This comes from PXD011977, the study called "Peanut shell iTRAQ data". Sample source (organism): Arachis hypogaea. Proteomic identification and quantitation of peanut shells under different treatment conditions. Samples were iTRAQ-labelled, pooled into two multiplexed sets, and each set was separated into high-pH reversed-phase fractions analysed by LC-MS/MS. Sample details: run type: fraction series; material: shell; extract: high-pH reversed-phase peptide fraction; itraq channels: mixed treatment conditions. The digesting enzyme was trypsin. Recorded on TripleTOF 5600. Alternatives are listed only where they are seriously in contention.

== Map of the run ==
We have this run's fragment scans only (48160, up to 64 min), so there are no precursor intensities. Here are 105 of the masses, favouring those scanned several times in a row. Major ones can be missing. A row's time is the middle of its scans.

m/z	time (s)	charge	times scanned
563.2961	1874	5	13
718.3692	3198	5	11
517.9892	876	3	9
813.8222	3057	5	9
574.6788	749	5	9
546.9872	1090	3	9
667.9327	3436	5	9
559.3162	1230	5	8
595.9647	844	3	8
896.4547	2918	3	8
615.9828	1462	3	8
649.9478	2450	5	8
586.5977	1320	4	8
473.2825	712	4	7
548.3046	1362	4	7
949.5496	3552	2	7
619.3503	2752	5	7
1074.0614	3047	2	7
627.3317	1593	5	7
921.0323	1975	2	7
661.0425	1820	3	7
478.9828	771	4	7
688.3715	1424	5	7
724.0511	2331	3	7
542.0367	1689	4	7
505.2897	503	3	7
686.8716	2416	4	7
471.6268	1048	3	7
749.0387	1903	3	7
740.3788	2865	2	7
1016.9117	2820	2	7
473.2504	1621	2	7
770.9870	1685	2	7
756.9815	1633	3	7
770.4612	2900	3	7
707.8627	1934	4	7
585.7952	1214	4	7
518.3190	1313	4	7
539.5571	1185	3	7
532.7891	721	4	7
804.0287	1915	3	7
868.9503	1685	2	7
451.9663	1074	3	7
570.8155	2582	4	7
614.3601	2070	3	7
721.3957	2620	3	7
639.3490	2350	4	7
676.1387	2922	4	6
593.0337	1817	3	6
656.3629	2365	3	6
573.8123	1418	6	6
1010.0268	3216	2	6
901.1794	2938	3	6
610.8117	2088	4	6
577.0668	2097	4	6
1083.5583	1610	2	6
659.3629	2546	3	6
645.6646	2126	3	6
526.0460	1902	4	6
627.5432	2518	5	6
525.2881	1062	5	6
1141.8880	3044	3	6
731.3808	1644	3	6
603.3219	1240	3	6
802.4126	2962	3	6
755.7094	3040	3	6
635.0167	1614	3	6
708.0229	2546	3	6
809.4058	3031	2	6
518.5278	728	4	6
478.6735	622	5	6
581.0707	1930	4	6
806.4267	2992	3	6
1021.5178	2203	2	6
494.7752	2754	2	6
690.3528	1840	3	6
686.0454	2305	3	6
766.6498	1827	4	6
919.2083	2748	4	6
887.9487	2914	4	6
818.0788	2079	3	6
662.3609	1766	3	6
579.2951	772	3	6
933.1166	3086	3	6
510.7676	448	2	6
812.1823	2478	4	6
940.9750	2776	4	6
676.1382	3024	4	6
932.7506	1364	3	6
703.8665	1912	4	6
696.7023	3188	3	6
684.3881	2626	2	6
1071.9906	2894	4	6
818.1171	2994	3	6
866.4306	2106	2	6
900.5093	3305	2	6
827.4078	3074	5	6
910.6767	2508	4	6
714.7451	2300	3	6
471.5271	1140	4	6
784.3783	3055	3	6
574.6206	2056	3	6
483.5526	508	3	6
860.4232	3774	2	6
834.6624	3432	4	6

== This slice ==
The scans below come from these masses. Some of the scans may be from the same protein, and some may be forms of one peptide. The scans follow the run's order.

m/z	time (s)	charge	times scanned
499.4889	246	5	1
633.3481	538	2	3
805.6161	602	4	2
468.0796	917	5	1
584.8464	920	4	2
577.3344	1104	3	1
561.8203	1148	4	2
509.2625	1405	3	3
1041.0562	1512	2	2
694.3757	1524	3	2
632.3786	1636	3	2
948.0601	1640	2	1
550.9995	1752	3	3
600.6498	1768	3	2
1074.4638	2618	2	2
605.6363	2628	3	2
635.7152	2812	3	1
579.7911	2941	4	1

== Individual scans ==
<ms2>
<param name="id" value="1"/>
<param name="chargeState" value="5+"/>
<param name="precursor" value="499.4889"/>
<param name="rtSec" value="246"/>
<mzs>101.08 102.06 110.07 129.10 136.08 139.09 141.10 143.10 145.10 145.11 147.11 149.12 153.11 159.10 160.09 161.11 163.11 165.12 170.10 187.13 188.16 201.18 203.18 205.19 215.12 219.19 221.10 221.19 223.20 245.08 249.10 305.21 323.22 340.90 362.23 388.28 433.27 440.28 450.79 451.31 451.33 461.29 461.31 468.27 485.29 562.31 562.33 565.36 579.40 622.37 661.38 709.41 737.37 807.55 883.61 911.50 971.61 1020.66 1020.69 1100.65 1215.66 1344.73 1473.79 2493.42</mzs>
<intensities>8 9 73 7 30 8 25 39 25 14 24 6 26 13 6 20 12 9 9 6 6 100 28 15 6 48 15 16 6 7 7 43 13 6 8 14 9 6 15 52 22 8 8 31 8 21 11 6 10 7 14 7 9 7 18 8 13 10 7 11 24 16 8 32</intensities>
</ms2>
Best candidate: (+304.21)-YK(+304.21)AEDEEHK(+304.21)K(+304.21)
Conf.: confident
Protein: Heat shock cognate 70 kDa protein (Ahy_B03g068396, A0A445A9Y6)
Marked peaks: 451.31 is y1, 883.61 is y2, 1020.66 is y3, 340.90 is y3^3, 468.27 is b1, 450.79 is b2^2, 971.61 is b3, 1100.65 is b4, 1215.66 is b5, 1344.73 is b6, 737.37 is b7^2, 440.28 is a1, 2493.42 is precursor, 102.06 is imm(E), 110.07 is imm(H), 136.08 is imm(Y), 305.21 is intact tag

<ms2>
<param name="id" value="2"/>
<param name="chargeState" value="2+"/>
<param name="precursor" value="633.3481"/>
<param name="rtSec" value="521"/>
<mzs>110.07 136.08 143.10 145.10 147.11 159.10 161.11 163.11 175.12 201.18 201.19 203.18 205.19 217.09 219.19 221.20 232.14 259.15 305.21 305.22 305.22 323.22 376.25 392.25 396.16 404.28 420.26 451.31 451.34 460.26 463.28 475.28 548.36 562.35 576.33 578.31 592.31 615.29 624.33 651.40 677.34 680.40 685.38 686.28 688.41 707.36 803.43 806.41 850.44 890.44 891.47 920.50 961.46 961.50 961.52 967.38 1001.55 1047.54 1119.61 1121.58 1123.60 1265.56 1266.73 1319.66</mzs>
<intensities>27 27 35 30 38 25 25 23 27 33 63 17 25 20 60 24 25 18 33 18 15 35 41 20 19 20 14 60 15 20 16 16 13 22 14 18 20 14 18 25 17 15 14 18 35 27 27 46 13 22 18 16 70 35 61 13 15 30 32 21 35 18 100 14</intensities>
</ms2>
Best candidate: (+304.21)-ASDEVLATR
Conf.: likely
Protein: RanBD1 domain-containing protein (Ahy_A07g037366, A0A445CIJ3), if the peptide is right
Marked peaks: 175.12 is y1, 688.41 is y6, 803.43 is y7, 376.25 is b1, 463.28 is b2, 578.31 is b3, 707.36 is b4

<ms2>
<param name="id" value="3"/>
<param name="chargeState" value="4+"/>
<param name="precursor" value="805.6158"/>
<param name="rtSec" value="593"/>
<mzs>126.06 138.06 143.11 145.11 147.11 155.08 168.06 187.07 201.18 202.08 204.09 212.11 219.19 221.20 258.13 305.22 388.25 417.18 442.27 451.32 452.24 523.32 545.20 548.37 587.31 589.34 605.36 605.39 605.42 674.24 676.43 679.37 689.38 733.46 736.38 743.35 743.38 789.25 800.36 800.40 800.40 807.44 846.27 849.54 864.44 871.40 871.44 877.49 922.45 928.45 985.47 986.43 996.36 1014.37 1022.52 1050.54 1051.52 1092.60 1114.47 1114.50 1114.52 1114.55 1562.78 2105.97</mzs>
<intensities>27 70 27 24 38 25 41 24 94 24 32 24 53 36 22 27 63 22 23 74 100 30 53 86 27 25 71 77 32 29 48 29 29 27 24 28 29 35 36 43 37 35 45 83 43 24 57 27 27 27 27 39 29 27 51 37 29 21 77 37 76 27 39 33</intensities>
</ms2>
Best candidate: (+304.21)-M(+15.99)YQGAGGEPGGSMDEDGPAAGSGSGAGPK(+304.21)
Conf.: confident
Protein: Heat shock cognate 70 kDa protein (Ahy_B03g068396, A0A445A9Y6)
Marked peaks: 451.32 is y1, 548.37 is y2, 605.39 is y3, 676.43 is y4, 733.46 is y5, 877.49 is y7, 1092.60 is y10, 2105.97 is y21, 452.24 is b1, 743.38 is b3, 800.40 is b4, 871.44 is b5, 928.45 is b6, 985.47 is b7, 1114.52 is b8, 679.37 is b3-CH4SO, 807.44 is b5-CH4SO, 587.31 is a2, 202.08 is int. GGS, 545.20 is int. PGGSMD

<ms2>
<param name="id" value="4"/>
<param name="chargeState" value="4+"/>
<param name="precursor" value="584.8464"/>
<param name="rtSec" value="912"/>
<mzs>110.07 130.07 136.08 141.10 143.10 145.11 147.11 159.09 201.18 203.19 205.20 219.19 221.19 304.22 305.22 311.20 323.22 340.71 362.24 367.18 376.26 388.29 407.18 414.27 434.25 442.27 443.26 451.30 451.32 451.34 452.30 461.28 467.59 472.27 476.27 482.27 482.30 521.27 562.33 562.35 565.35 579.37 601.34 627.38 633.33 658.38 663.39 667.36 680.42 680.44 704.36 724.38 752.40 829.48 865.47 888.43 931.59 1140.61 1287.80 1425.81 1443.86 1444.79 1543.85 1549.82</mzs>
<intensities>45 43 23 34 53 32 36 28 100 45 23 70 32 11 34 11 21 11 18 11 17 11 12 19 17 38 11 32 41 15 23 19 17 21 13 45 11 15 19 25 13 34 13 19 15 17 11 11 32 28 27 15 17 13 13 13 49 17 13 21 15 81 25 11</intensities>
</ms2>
Best candidate: (+304.21)-HGK(+304.21)PTWEVITQK(+304.21)
Conf.: confident
Protein: Uncharacterized protein (Ahy_A10g048048, A0A445B455)
Marked peaks: 451.32 is y1, 579.37 is y2, 680.42 is y3, 340.71 is y3^2, 442.27 is b1, 931.59 is b3, 311.20 is b3^3, 565.35 is b5^2, 658.38 is b6^2, 1444.79 is b7, 482.27 is b7^3, 1543.85 is b8, 562.35 is y2-NH3, 663.39 is y3-NH3, 414.27 is a1, 110.07 is imm(H), 159.09 is imm(W)

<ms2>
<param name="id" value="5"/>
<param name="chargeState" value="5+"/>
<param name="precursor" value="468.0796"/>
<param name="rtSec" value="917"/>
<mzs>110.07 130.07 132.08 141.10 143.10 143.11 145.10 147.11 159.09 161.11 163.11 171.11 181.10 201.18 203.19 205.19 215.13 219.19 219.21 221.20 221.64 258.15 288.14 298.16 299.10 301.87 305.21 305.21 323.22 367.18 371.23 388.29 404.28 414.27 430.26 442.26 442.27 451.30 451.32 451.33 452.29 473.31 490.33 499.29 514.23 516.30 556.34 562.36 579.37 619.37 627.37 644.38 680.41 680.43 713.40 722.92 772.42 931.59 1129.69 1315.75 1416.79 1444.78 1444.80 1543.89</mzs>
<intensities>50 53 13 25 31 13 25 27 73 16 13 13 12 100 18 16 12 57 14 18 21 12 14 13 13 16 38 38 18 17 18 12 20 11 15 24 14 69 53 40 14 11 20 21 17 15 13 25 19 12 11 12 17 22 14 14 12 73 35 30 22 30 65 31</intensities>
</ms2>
The same neutral mass as scan 4, in a different charge state and at about the same time. The peaks in common include that scan's b1, b3, b7, y1, y2 and y3.
Best candidate: (+304.21)-HGK(+304.21)PTWEVITQK(+304.21)
Conf.: confident
Protein: Uncharacterized protein (Ahy_A10g048048, A0A445B455)
Marked peaks: 451.32 is y1, 579.37 is y2, 680.43 is y3, 442.27 is b1, 221.64 is b1^2, 499.29 is b2, 931.59 is b3, 1129.69 is b5, 1315.75 is b6, 1444.80 is b7, 722.92 is b7^2, 1543.89 is b8, 562.36 is y2-NH3, 556.34 is b5-H2O^2, 514.23 is int. PTWE, 110.07 is imm(H), 159.09 is imm(W)

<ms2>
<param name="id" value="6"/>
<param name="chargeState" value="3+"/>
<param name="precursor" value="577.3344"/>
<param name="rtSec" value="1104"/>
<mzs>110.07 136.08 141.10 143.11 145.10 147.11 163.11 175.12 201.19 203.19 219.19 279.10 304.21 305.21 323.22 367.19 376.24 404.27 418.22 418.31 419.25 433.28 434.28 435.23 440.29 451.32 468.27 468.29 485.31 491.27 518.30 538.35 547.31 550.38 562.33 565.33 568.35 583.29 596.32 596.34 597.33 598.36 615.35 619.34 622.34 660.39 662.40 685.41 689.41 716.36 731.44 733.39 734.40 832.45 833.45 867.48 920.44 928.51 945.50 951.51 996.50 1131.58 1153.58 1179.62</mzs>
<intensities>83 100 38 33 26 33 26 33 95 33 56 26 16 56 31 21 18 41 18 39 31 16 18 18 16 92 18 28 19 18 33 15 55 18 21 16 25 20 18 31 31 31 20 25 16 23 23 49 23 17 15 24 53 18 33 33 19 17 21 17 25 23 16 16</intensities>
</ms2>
Best candidate: (+304.21)-NQIAQSVSFK(+304.21)
Conf.: probable
Protein: Patellin-3 (Ahy_A03g015856, A0A445E1H1)
Marked peaks: 451.32 is y1, 685.41 is y3, 419.25 is b1, 547.31 is b2, 660.39 is b3, 731.44 is b4, 928.51 is b6-H2O, 305.21 is intact tag

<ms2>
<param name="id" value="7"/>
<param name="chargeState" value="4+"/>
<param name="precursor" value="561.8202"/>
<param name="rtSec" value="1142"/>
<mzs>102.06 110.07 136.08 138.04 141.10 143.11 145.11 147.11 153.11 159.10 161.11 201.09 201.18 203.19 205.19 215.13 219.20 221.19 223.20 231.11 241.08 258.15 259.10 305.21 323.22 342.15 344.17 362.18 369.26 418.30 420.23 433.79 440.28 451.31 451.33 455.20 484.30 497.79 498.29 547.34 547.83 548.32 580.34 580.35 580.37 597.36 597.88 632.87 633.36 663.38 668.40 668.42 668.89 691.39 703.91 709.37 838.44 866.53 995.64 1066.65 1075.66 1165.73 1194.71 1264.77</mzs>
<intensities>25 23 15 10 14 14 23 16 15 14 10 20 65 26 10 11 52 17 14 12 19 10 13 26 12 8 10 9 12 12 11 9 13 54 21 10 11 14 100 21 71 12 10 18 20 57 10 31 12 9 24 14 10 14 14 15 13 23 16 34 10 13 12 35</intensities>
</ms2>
Best candidate: (+304.21)-K(+304.21)EEVVAAAEEEK(+304.21)
Conf.: confident
Protein: Patellin-3 (Ahy_A03g015856, A0A445E1H1)
Marked peaks: 451.31 is y1, 580.35 is y2, 838.44 is y4, 369.26 is b1^2, 866.53 is b2, 433.79 is b2^2, 498.29 is b3^2, 547.83 is b4^2, 597.36 is b5^2, 1264.77 is b6, 632.87 is b6^2, 668.40 is b7^2, 703.91 is b8^2, 691.39 is y3-H2O

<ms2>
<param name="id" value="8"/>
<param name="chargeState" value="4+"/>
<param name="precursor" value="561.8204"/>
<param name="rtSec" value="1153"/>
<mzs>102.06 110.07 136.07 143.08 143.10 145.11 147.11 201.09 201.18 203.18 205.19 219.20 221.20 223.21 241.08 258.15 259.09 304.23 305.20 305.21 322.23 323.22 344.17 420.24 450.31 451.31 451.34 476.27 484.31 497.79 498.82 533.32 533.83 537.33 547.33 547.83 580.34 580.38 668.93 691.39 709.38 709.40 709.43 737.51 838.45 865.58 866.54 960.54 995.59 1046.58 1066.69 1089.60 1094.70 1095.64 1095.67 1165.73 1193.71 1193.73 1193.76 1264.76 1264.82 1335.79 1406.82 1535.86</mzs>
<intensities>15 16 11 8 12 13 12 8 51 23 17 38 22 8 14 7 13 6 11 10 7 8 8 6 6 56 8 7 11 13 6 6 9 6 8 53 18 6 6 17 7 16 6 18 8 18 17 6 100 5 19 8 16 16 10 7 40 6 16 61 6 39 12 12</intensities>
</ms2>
The same precursor as scan 7 and at about the same time. The peaks in common include scan 7's b2, b4^2, b6, y1 and y4.
Best candidate: (+304.21)-K(+304.21)EEVVAAAEEEK(+304.21)
Conf.: confident
Protein: Patellin-3 (Ahy_A03g015856, A0A445E1H1)
Marked peaks: 451.31 is y1, 709.40 is y3, 838.45 is y4, 737.51 is b1, 866.54 is b2, 995.59 is b3, 547.83 is b4^2, 1193.73 is b5, 1264.76 is b6, 1335.79 is b7, 1406.82 is b8, 1535.86 is b9, 691.39 is y3-H2O, 1165.73 is a5

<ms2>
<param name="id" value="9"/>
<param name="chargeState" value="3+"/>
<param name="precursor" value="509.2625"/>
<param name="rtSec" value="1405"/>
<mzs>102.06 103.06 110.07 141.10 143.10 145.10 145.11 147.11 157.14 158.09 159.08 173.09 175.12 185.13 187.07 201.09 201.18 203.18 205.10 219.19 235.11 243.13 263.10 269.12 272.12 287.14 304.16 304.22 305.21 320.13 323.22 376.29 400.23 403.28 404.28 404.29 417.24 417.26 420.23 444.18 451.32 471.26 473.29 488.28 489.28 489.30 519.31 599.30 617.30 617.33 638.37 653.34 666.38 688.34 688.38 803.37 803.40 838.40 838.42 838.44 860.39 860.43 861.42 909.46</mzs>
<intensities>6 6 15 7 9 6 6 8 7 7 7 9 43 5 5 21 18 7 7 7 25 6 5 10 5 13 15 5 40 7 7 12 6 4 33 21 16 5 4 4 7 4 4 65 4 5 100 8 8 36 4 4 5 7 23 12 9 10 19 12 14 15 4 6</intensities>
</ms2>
Best candidate: (+304.21)-VDFGDAEALER
Conf.: confident
Protein: Ornithine aminotransferase (Ahy_A03g010236, A0A445DM37)
Marked peaks: 175.12 is y1, 304.16 is y2, 417.24 is y3, 488.28 is y4, 617.33 is y5, 688.38 is y6, 803.40 is y7, 860.39 is y8, 404.28 is b1, 519.31 is b2, 666.38 is b3, 838.42 is b5, 909.46 is b6, 158.09 is y1-NH3, 287.14 is y2-NH3, 471.26 is y4-NH3, 376.29 is a1, 638.37 is a3, 159.08 is int. DA-CO, 187.07 is int. DA, 243.13 is int. LE, 263.10 is int. DF, 305.21 is intact tag

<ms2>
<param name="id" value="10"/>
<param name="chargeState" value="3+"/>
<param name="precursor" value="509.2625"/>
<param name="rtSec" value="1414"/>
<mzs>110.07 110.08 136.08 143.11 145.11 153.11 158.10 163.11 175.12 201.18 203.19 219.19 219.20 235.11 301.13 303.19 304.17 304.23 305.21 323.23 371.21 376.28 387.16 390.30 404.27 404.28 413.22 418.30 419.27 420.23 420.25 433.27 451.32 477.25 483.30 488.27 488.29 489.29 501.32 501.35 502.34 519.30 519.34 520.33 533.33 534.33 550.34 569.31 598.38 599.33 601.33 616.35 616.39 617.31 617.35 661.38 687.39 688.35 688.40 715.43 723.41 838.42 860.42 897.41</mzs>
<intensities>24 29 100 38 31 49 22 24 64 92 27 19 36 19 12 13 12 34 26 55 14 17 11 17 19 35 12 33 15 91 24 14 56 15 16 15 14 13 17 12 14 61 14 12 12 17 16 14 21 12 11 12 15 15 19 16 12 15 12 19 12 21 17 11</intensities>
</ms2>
The same precursor as scan 9 and at about the same time. The peaks in common include that scan's b1, b2, b5, y1, y2, y4 and y5.
Best candidate: (+304.21)-VDFGDAEALER
Conf.: confident
Protein: Ornithine aminotransferase (Ahy_A03g010236, A0A445DM37)
Marked peaks: 175.12 is y1, 304.17 is y2, 488.27 is y4, 617.31 is y5, 688.35 is y6, 860.42 is y8, 404.28 is b1, 519.30 is b2, 723.41 is b4, 838.42 is b5, 376.28 is a1

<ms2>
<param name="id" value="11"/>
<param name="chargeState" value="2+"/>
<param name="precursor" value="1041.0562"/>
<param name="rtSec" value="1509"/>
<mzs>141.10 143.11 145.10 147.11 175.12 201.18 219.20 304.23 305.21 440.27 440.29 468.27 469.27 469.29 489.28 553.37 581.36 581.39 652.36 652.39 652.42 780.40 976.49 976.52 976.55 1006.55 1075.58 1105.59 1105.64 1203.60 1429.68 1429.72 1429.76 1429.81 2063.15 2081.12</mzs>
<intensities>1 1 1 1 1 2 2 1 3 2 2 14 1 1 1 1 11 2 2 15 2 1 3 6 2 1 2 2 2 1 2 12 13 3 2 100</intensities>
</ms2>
Best candidate: (+304.21)-YIAPEQVPVQYGGLSR
Conf.: confident
Protein: Patellin-3 (Ahy_A03g015856, A0A445E1H1)
Marked peaks: 175.12 is y1, 489.28 is y5, 780.40 is y7, 976.52 is y9, 1075.58 is y10, 1429.76 is y13, 468.27 is b1, 581.36 is b2, 652.39 is b3, 1006.55 is b6, 1105.64 is b7, 1429.81 is b10, 553.37 is a2, 2081.12 is precursor

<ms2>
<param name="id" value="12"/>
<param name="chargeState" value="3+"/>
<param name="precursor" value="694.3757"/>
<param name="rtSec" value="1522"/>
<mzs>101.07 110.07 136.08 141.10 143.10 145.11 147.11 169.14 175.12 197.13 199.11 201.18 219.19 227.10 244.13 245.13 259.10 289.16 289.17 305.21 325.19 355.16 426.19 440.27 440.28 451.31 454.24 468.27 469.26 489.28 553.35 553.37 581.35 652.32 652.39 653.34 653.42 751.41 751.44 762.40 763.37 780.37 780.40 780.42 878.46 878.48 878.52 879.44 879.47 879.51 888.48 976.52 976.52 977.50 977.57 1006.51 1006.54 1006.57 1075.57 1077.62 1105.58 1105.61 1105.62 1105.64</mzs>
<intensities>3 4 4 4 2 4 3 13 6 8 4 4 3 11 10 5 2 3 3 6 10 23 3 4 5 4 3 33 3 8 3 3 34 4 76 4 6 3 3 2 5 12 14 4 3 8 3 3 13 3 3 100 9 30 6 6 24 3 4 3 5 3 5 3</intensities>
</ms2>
The same neutral mass as scan 11, in a different charge state and at about the same time. The peaks in common include that scan's b2, b3, b6, b7, y1, y5, y7 and y9.
Best candidate: (+304.21)-YIAPEQVPVQYGGLSR
Conf.: confident
Protein: Patellin-3 (Ahy_A03g015856, A0A445E1H1)
Marked peaks: 175.12 is y1, 489.28 is y5, 780.40 is y7, 879.47 is y8, 976.52 is y9, 468.27 is b1, 581.35 is b2, 652.39 is b3, 878.48 is b5, 1006.54 is b6, 1105.62 is b7, 762.40 is y7-H2O, 763.37 is y7-NH3, 440.28 is a1, 553.37 is a2, 1077.62 is a7, 199.11 is int. PE-CO, 227.10 is int. PE, 325.19 is int. QVP, 355.16 is int. PEQ, 305.21 is intact tag

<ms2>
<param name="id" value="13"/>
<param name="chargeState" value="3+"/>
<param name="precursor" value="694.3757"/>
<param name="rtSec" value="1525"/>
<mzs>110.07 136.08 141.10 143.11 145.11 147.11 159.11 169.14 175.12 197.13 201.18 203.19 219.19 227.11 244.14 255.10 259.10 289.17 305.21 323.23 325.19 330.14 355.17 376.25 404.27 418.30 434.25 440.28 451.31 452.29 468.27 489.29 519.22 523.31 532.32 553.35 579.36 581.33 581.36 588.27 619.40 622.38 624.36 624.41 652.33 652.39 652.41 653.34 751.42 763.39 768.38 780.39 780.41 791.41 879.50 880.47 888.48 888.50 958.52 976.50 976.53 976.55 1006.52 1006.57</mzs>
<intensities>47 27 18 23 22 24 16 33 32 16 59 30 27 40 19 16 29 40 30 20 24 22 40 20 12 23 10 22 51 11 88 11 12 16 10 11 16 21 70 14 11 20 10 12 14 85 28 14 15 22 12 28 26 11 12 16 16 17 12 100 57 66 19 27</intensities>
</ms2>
Same precursor as scan 12 and at about the same time. The peaks in common include that scan's b1, b2, b3, y1, y7 and y9.
Best candidate: (+304.21)-YIAPEQVPVQYGGLSR
Conf.: confident
Protein: Patellin-3 (Ahy_A03g015856, A0A445E1H1)
Marked peaks: 175.12 is y1, 652.33 is y6, 780.39 is y7, 976.53 is y9, 468.27 is b1, 581.36 is b2, 652.39 is b3, 1006.57 is b6, 244.14 is y2-H2O, 763.39 is y7-NH3, 958.52 is y9-H2O, 440.28 is a1, 624.41 is a3, 305.21 is intact tag

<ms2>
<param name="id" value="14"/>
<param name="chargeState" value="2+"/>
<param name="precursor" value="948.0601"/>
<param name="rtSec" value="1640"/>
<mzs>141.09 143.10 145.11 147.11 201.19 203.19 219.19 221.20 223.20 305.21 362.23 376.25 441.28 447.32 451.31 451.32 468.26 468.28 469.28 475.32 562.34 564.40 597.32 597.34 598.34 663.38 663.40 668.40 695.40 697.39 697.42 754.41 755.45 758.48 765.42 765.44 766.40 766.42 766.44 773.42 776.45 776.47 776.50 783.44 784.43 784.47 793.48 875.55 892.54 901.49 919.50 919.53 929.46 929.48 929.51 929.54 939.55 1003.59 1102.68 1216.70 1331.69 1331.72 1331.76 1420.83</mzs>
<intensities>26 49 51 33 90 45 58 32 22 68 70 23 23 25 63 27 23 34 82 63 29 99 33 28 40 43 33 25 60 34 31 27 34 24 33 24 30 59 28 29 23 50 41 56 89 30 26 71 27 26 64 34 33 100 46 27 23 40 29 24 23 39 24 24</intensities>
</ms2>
Best candidate: (+304.21)-GISTIVQVNDLK(+304.21)
Conf.: confident
Protein: Patellin-3 (Ahy_A03g015856, A0A445E1H1)
Marked peaks: 451.32 is y1, 564.40 is y2, 793.48 is y4, 892.54 is y5, 1420.83 is y10, 362.23 is b1, 475.32 is b2, 562.34 is b3, 663.40 is b4, 776.47 is b5, 875.55 is b6, 1003.59 is b7, 1102.68 is b8, 1216.70 is b9, 1331.76 is b10, 776.45 is y4-NH3, 758.48 is b5-H2O, 447.32 is a2, 939.55 is precursor-NH3^2, 305.21 is intact tag

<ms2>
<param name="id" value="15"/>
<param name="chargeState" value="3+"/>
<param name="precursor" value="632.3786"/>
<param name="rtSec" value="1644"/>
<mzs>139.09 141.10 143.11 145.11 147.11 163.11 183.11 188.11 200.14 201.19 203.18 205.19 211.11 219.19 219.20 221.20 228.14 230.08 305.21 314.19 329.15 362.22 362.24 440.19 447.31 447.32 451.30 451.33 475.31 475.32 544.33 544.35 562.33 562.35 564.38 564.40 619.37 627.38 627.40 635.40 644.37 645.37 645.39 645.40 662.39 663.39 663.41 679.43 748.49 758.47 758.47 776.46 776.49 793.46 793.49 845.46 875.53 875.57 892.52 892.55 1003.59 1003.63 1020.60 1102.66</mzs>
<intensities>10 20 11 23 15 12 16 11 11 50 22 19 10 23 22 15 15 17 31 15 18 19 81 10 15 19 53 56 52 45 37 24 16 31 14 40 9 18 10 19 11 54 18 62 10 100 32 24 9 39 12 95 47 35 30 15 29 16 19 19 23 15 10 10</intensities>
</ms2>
Same neutral mass as scan 14, in a different charge state and at about the same time. Recurring here: that scan's b2, b3, b4, b7, b8, y1, y2 and y5.
Best candidate: (+304.21)-GISTIVQVNDLK(+304.21)
Conf.: confident
Protein: Patellin-3 (Ahy_A03g015856, A0A445E1H1)
Marked peaks: 451.33 is y1, 564.40 is y2, 679.43 is y3, 793.46 is y4, 892.55 is y5, 1020.60 is y6, 362.24 is b1, 475.32 is b2, 562.35 is b3, 663.39 is b4, 776.49 is b5, 1003.59 is b7, 1102.66 is b8, 776.46 is y4-NH3, 758.47 is y11-H2O^2, 645.39 is b4-H2O, 758.47 is b5-H2O, 447.32 is a2, 635.40 is a4, 748.49 is a5, 228.14 is int. VQ, 230.08 is int. ND, 329.15 is int. VND, 305.21 is intact tag

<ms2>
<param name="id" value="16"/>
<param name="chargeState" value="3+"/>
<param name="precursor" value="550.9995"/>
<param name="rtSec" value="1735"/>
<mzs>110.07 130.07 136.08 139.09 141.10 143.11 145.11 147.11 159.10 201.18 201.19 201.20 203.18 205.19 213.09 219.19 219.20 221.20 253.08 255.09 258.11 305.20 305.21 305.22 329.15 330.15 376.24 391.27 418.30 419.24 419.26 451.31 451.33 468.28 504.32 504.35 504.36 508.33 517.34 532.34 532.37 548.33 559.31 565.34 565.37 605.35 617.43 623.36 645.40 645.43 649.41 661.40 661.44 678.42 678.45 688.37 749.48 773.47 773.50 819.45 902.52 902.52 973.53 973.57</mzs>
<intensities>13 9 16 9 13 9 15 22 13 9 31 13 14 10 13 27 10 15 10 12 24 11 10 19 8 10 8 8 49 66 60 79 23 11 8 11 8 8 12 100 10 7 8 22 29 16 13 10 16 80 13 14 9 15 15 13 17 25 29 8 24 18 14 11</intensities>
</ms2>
Best candidate: (+304.21)-NLIQEALNK(+304.21)
Conf.: confident
Protein: Patellin-3 (Ahy_A03g015856, A0A445E1H1)
Marked peaks: 451.31 is y1, 565.37 is y2, 678.45 is y3, 749.48 is y4, 419.26 is b1, 532.34 is b2, 645.43 is b3, 773.50 is b4, 902.52 is b5, 973.57 is b6, 548.33 is y2-NH3, 391.27 is a1, 504.35 is a2, 617.43 is a3, 329.15 is int. QEA, 305.21 is intact tag

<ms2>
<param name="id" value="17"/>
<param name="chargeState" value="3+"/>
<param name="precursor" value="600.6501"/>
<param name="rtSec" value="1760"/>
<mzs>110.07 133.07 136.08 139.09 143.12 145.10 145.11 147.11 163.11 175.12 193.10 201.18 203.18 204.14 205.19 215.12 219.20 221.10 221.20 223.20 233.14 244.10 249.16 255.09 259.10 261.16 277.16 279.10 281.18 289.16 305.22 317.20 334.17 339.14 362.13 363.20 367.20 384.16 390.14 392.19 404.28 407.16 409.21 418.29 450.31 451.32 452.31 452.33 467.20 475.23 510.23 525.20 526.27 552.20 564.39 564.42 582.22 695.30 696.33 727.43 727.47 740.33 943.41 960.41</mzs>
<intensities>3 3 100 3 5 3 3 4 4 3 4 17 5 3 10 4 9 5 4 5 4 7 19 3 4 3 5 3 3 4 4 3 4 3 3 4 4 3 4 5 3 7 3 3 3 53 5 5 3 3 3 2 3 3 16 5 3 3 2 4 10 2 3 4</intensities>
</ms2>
Best candidate: LYDQYGYGIYIK(+304.21)
Conf.: confident
Protein: PLAT domain-containing protein (Ahy_A10g050261, A0A445B8Z9)
Marked peaks: 451.32 is y1, 564.39 is y2, 727.47 is y3, 277.16 is b2, 392.19 is b3, 740.33 is b6, 960.41 is b8, 249.16 is a2, 279.10 is int. YD, 407.16 is int. YDQ, 136.08 is imm(Y)

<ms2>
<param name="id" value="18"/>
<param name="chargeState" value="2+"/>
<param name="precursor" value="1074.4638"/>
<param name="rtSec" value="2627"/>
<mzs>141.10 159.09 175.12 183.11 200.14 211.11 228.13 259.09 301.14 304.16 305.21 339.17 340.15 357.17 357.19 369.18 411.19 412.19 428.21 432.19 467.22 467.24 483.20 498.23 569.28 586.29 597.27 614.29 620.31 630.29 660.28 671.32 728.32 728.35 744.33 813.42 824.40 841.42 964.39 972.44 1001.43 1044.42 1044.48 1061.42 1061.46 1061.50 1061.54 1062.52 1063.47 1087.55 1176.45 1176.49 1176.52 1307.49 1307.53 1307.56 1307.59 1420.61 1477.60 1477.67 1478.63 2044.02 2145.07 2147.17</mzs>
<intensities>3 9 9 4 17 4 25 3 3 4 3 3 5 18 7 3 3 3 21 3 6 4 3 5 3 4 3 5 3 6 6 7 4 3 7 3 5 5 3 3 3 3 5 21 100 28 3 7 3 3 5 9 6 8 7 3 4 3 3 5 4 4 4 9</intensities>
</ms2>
Best candidate: NLEAWGGLMDPGYNYYER
Conf.: confident
Protein: PLAT domain-containing protein (Ahy_A10g050261, A0A445B8Z9)
Marked peaks: 175.12 is y1, 304.16 is y2, 630.29 is y4, 744.33 is y5, 1061.46 is y8, 1176.49 is y9, 1307.53 is y10, 1420.61 is y11, 1477.67 is y12, 228.13 is b2, 357.17 is b3, 428.21 is b4, 614.29 is b5, 671.32 is b6, 728.35 is b7, 841.42 is b8, 211.11 is b2-NH3, 339.17 is b3-H2O, 340.15 is b3-NH3, 411.19 is b4-NH3, 597.27 is b5-NH3, 824.40 is b8-NH3, 200.14 is a2, 432.19 is int. PGYN, 159.09 is imm(W)

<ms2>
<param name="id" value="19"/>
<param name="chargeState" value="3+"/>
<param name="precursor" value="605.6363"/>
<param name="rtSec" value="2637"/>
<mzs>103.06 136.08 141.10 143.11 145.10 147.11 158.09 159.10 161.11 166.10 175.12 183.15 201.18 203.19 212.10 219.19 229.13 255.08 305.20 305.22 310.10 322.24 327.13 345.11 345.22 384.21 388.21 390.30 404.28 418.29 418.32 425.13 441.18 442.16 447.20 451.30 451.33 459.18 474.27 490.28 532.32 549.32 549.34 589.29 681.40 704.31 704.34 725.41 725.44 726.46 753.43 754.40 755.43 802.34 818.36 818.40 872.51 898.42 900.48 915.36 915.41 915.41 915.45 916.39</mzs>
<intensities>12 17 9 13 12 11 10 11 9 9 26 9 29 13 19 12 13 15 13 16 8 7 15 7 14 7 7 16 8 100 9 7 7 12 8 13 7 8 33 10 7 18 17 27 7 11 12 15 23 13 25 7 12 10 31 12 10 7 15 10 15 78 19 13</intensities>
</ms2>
Best candidate: (+304.21)-LMGFFPNDDEVAR
Conf.: confident
Protein: NADH-ubiquinone oxidoreductase 21kDa subunit N-terminal domain-containing protein (Ahy_B04g069612, A0A444ZD95)
Marked peaks: 175.12 is y1, 345.22 is y3, 474.27 is y4, 589.29 is y5, 704.31 is y6, 818.36 is y7, 915.41 is y8, 418.29 is b1, 549.34 is b2, 753.43 is b4, 900.48 is b5, 158.09 is y1-NH3, 390.30 is a1, 212.10 is int. PN

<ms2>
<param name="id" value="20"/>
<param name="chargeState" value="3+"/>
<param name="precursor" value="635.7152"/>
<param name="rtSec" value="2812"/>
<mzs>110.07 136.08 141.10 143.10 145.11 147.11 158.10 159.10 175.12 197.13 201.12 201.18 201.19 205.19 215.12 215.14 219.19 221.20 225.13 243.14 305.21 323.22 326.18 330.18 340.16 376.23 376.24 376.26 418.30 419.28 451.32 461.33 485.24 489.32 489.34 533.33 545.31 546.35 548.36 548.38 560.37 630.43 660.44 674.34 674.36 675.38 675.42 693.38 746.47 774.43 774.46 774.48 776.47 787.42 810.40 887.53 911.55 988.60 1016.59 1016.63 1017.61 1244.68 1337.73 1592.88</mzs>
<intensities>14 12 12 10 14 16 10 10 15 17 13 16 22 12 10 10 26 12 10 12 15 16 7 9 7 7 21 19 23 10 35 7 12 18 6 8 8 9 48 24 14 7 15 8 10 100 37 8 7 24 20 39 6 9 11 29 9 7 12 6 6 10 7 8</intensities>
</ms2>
Best candidate: (+304.21)-ALADVLEIDLPK(+304.21)
Conf.: confident
Protein: Ornithine aminotransferase (Ahy_A03g010236, A0A445DM37)
Marked peaks: 451.32 is y1, 548.36 is y2, 776.47 is y4, 376.24 is b1, 489.32 is b2, 560.37 is b3, 675.38 is b4, 774.46 is b5, 887.53 is b6, 1016.59 is b7, 1244.68 is b9, 461.33 is a2, 746.47 is a5, 305.21 is intact tag

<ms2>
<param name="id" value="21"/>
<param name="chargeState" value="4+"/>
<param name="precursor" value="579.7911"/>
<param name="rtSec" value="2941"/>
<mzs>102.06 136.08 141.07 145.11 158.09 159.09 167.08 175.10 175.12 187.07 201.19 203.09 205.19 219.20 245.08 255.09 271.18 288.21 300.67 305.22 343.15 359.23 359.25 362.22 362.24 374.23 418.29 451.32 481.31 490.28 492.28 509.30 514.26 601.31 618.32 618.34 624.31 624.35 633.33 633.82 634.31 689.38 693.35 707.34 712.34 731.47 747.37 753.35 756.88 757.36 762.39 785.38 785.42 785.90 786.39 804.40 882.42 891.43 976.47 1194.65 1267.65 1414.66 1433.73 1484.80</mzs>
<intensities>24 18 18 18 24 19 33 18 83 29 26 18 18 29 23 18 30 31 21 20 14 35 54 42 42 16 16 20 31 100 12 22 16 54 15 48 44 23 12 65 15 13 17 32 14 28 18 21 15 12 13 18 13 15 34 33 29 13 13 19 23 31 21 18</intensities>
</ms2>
Best candidate: (+304.21)-GFDEEIRDFVGEQMALR
Conf.: confident
Protein: Glutathione reductase (Ahy_B06g079905, A0A444YGG9)
Marked peaks: 175.12 is y1, 288.21 is y2, 359.25 is y3, 490.28 is y4, 618.34 is y5, 747.37 is y6, 804.40 is y7, 362.24 is b1, 509.30 is b2, 882.42 is b5, 633.82 is b8^2, 707.34 is b9^2, 756.88 is b10^2, 158.09 is y1-NH3, 271.18 is y2-NH3, 601.31 is y5-NH3, 786.39 is y7-H2O, 481.31 is a2

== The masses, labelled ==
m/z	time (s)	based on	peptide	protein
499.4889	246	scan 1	(+304.21)-YK(+304.21)AEDEEHK(+304.21)K(+304.21)	Heat shock cognate 70 kDa protein (A0A445A9Y6)
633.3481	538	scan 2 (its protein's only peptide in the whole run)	(+304.21)-ASDEVLATR (uncertain)	RanBD1 domain-containing protein (A0A445CIJ3), if the peptide is right (rests on one peptide)
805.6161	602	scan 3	(+304.21)-M(+15.99)YQGAGGEPGGSMDEDGPAAGSGSGAGPK(+304.21)	Heat shock cognate 70 kDa protein (A0A445A9Y6)
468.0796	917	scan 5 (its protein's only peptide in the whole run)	(+304.21)-HGK(+304.21)PTWEVITQK(+304.21)	Uncharacterized protein (A0A445B455) (rests on one peptide)
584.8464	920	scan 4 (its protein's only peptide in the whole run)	(+304.21)-HGK(+304.21)PTWEVITQK(+304.21)	Uncharacterized protein (A0A445B455) (rests on one peptide)
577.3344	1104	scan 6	(+304.21)-NQIAQSVSFK(+304.21)	Patellin-3 (A0A445E1H1)
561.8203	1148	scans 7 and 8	(+304.21)-K(+304.21)EEVVAAAEEEK(+304.21)	Patellin-3 (A0A445E1H1)
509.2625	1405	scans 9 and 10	(+304.21)-VDFGDAEALER	Ornithine aminotransferase (A0A445DM37)
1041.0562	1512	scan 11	(+304.21)-YIAPEQVPVQYGGLSR	Patellin-3 (A0A445E1H1)
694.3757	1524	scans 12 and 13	(+304.21)-YIAPEQVPVQYGGLSR	Patellin-3 (A0A445E1H1)
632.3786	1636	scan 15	(+304.21)-GISTIVQVNDLK(+304.21)	Patellin-3 (A0A445E1H1)
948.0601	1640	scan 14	(+304.21)-GISTIVQVNDLK(+304.21)	Patellin-3 (A0A445E1H1)
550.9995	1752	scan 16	(+304.21)-NLIQEALNK(+304.21)	Patellin-3 (A0A445E1H1)
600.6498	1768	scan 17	LYDQYGYGIYIK(+304.21)	PLAT domain-containing protein (A0A445B8Z9)
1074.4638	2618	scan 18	NLEAWGGLMDPGYNYYER	PLAT domain-containing protein (A0A445B8Z9)
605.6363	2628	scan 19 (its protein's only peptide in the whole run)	(+304.21)-LMGFFPNDDEVAR	NADH-ubiquinone oxidoreductase 21kDa subunit N-terminal domain-containing protein (A0A444ZD95) (rests on one peptide)
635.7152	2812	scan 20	(+304.21)-ALADVLEIDLPK(+304.21)	Ornithine aminotransferase (A0A445DM37)
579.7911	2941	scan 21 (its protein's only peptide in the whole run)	(+304.21)-GFDEEIRDFVGEQMALR	Glutathione reductase (A0A444YGG9) (rests on one peptide)

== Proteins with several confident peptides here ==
- Scans 1 and 3: 2 peptides of Heat shock cognate 70 kDa protein (Ahy_B03g068396, A0A445A9Y6). These scans cover residues 539-548 and 624-652 of its 657 residues.
- Scans 6, 7, 8, 11, 12, 13, 14, 15 and 16: 5 peptides of Patellin-3 (Ahy_A03g015856, A0A445E1H1). These scans cover residues 80-89, 111-119, 177-188, 405-416 and 492-507 of its 622 residues.
- Scans 9, 10 and 20: 2 peptides of Ornithine aminotransferase (Ahy_A03g010236, A0A445DM37). These scans cover residues 201-211 and 432-443 of its 472 residues.
- Scans 17 and 18: 2 peptides of PLAT domain-containing protein (Ahy_A10g050261, A0A445B8Z9). These scans cover residues 66-95 of its 204 residues.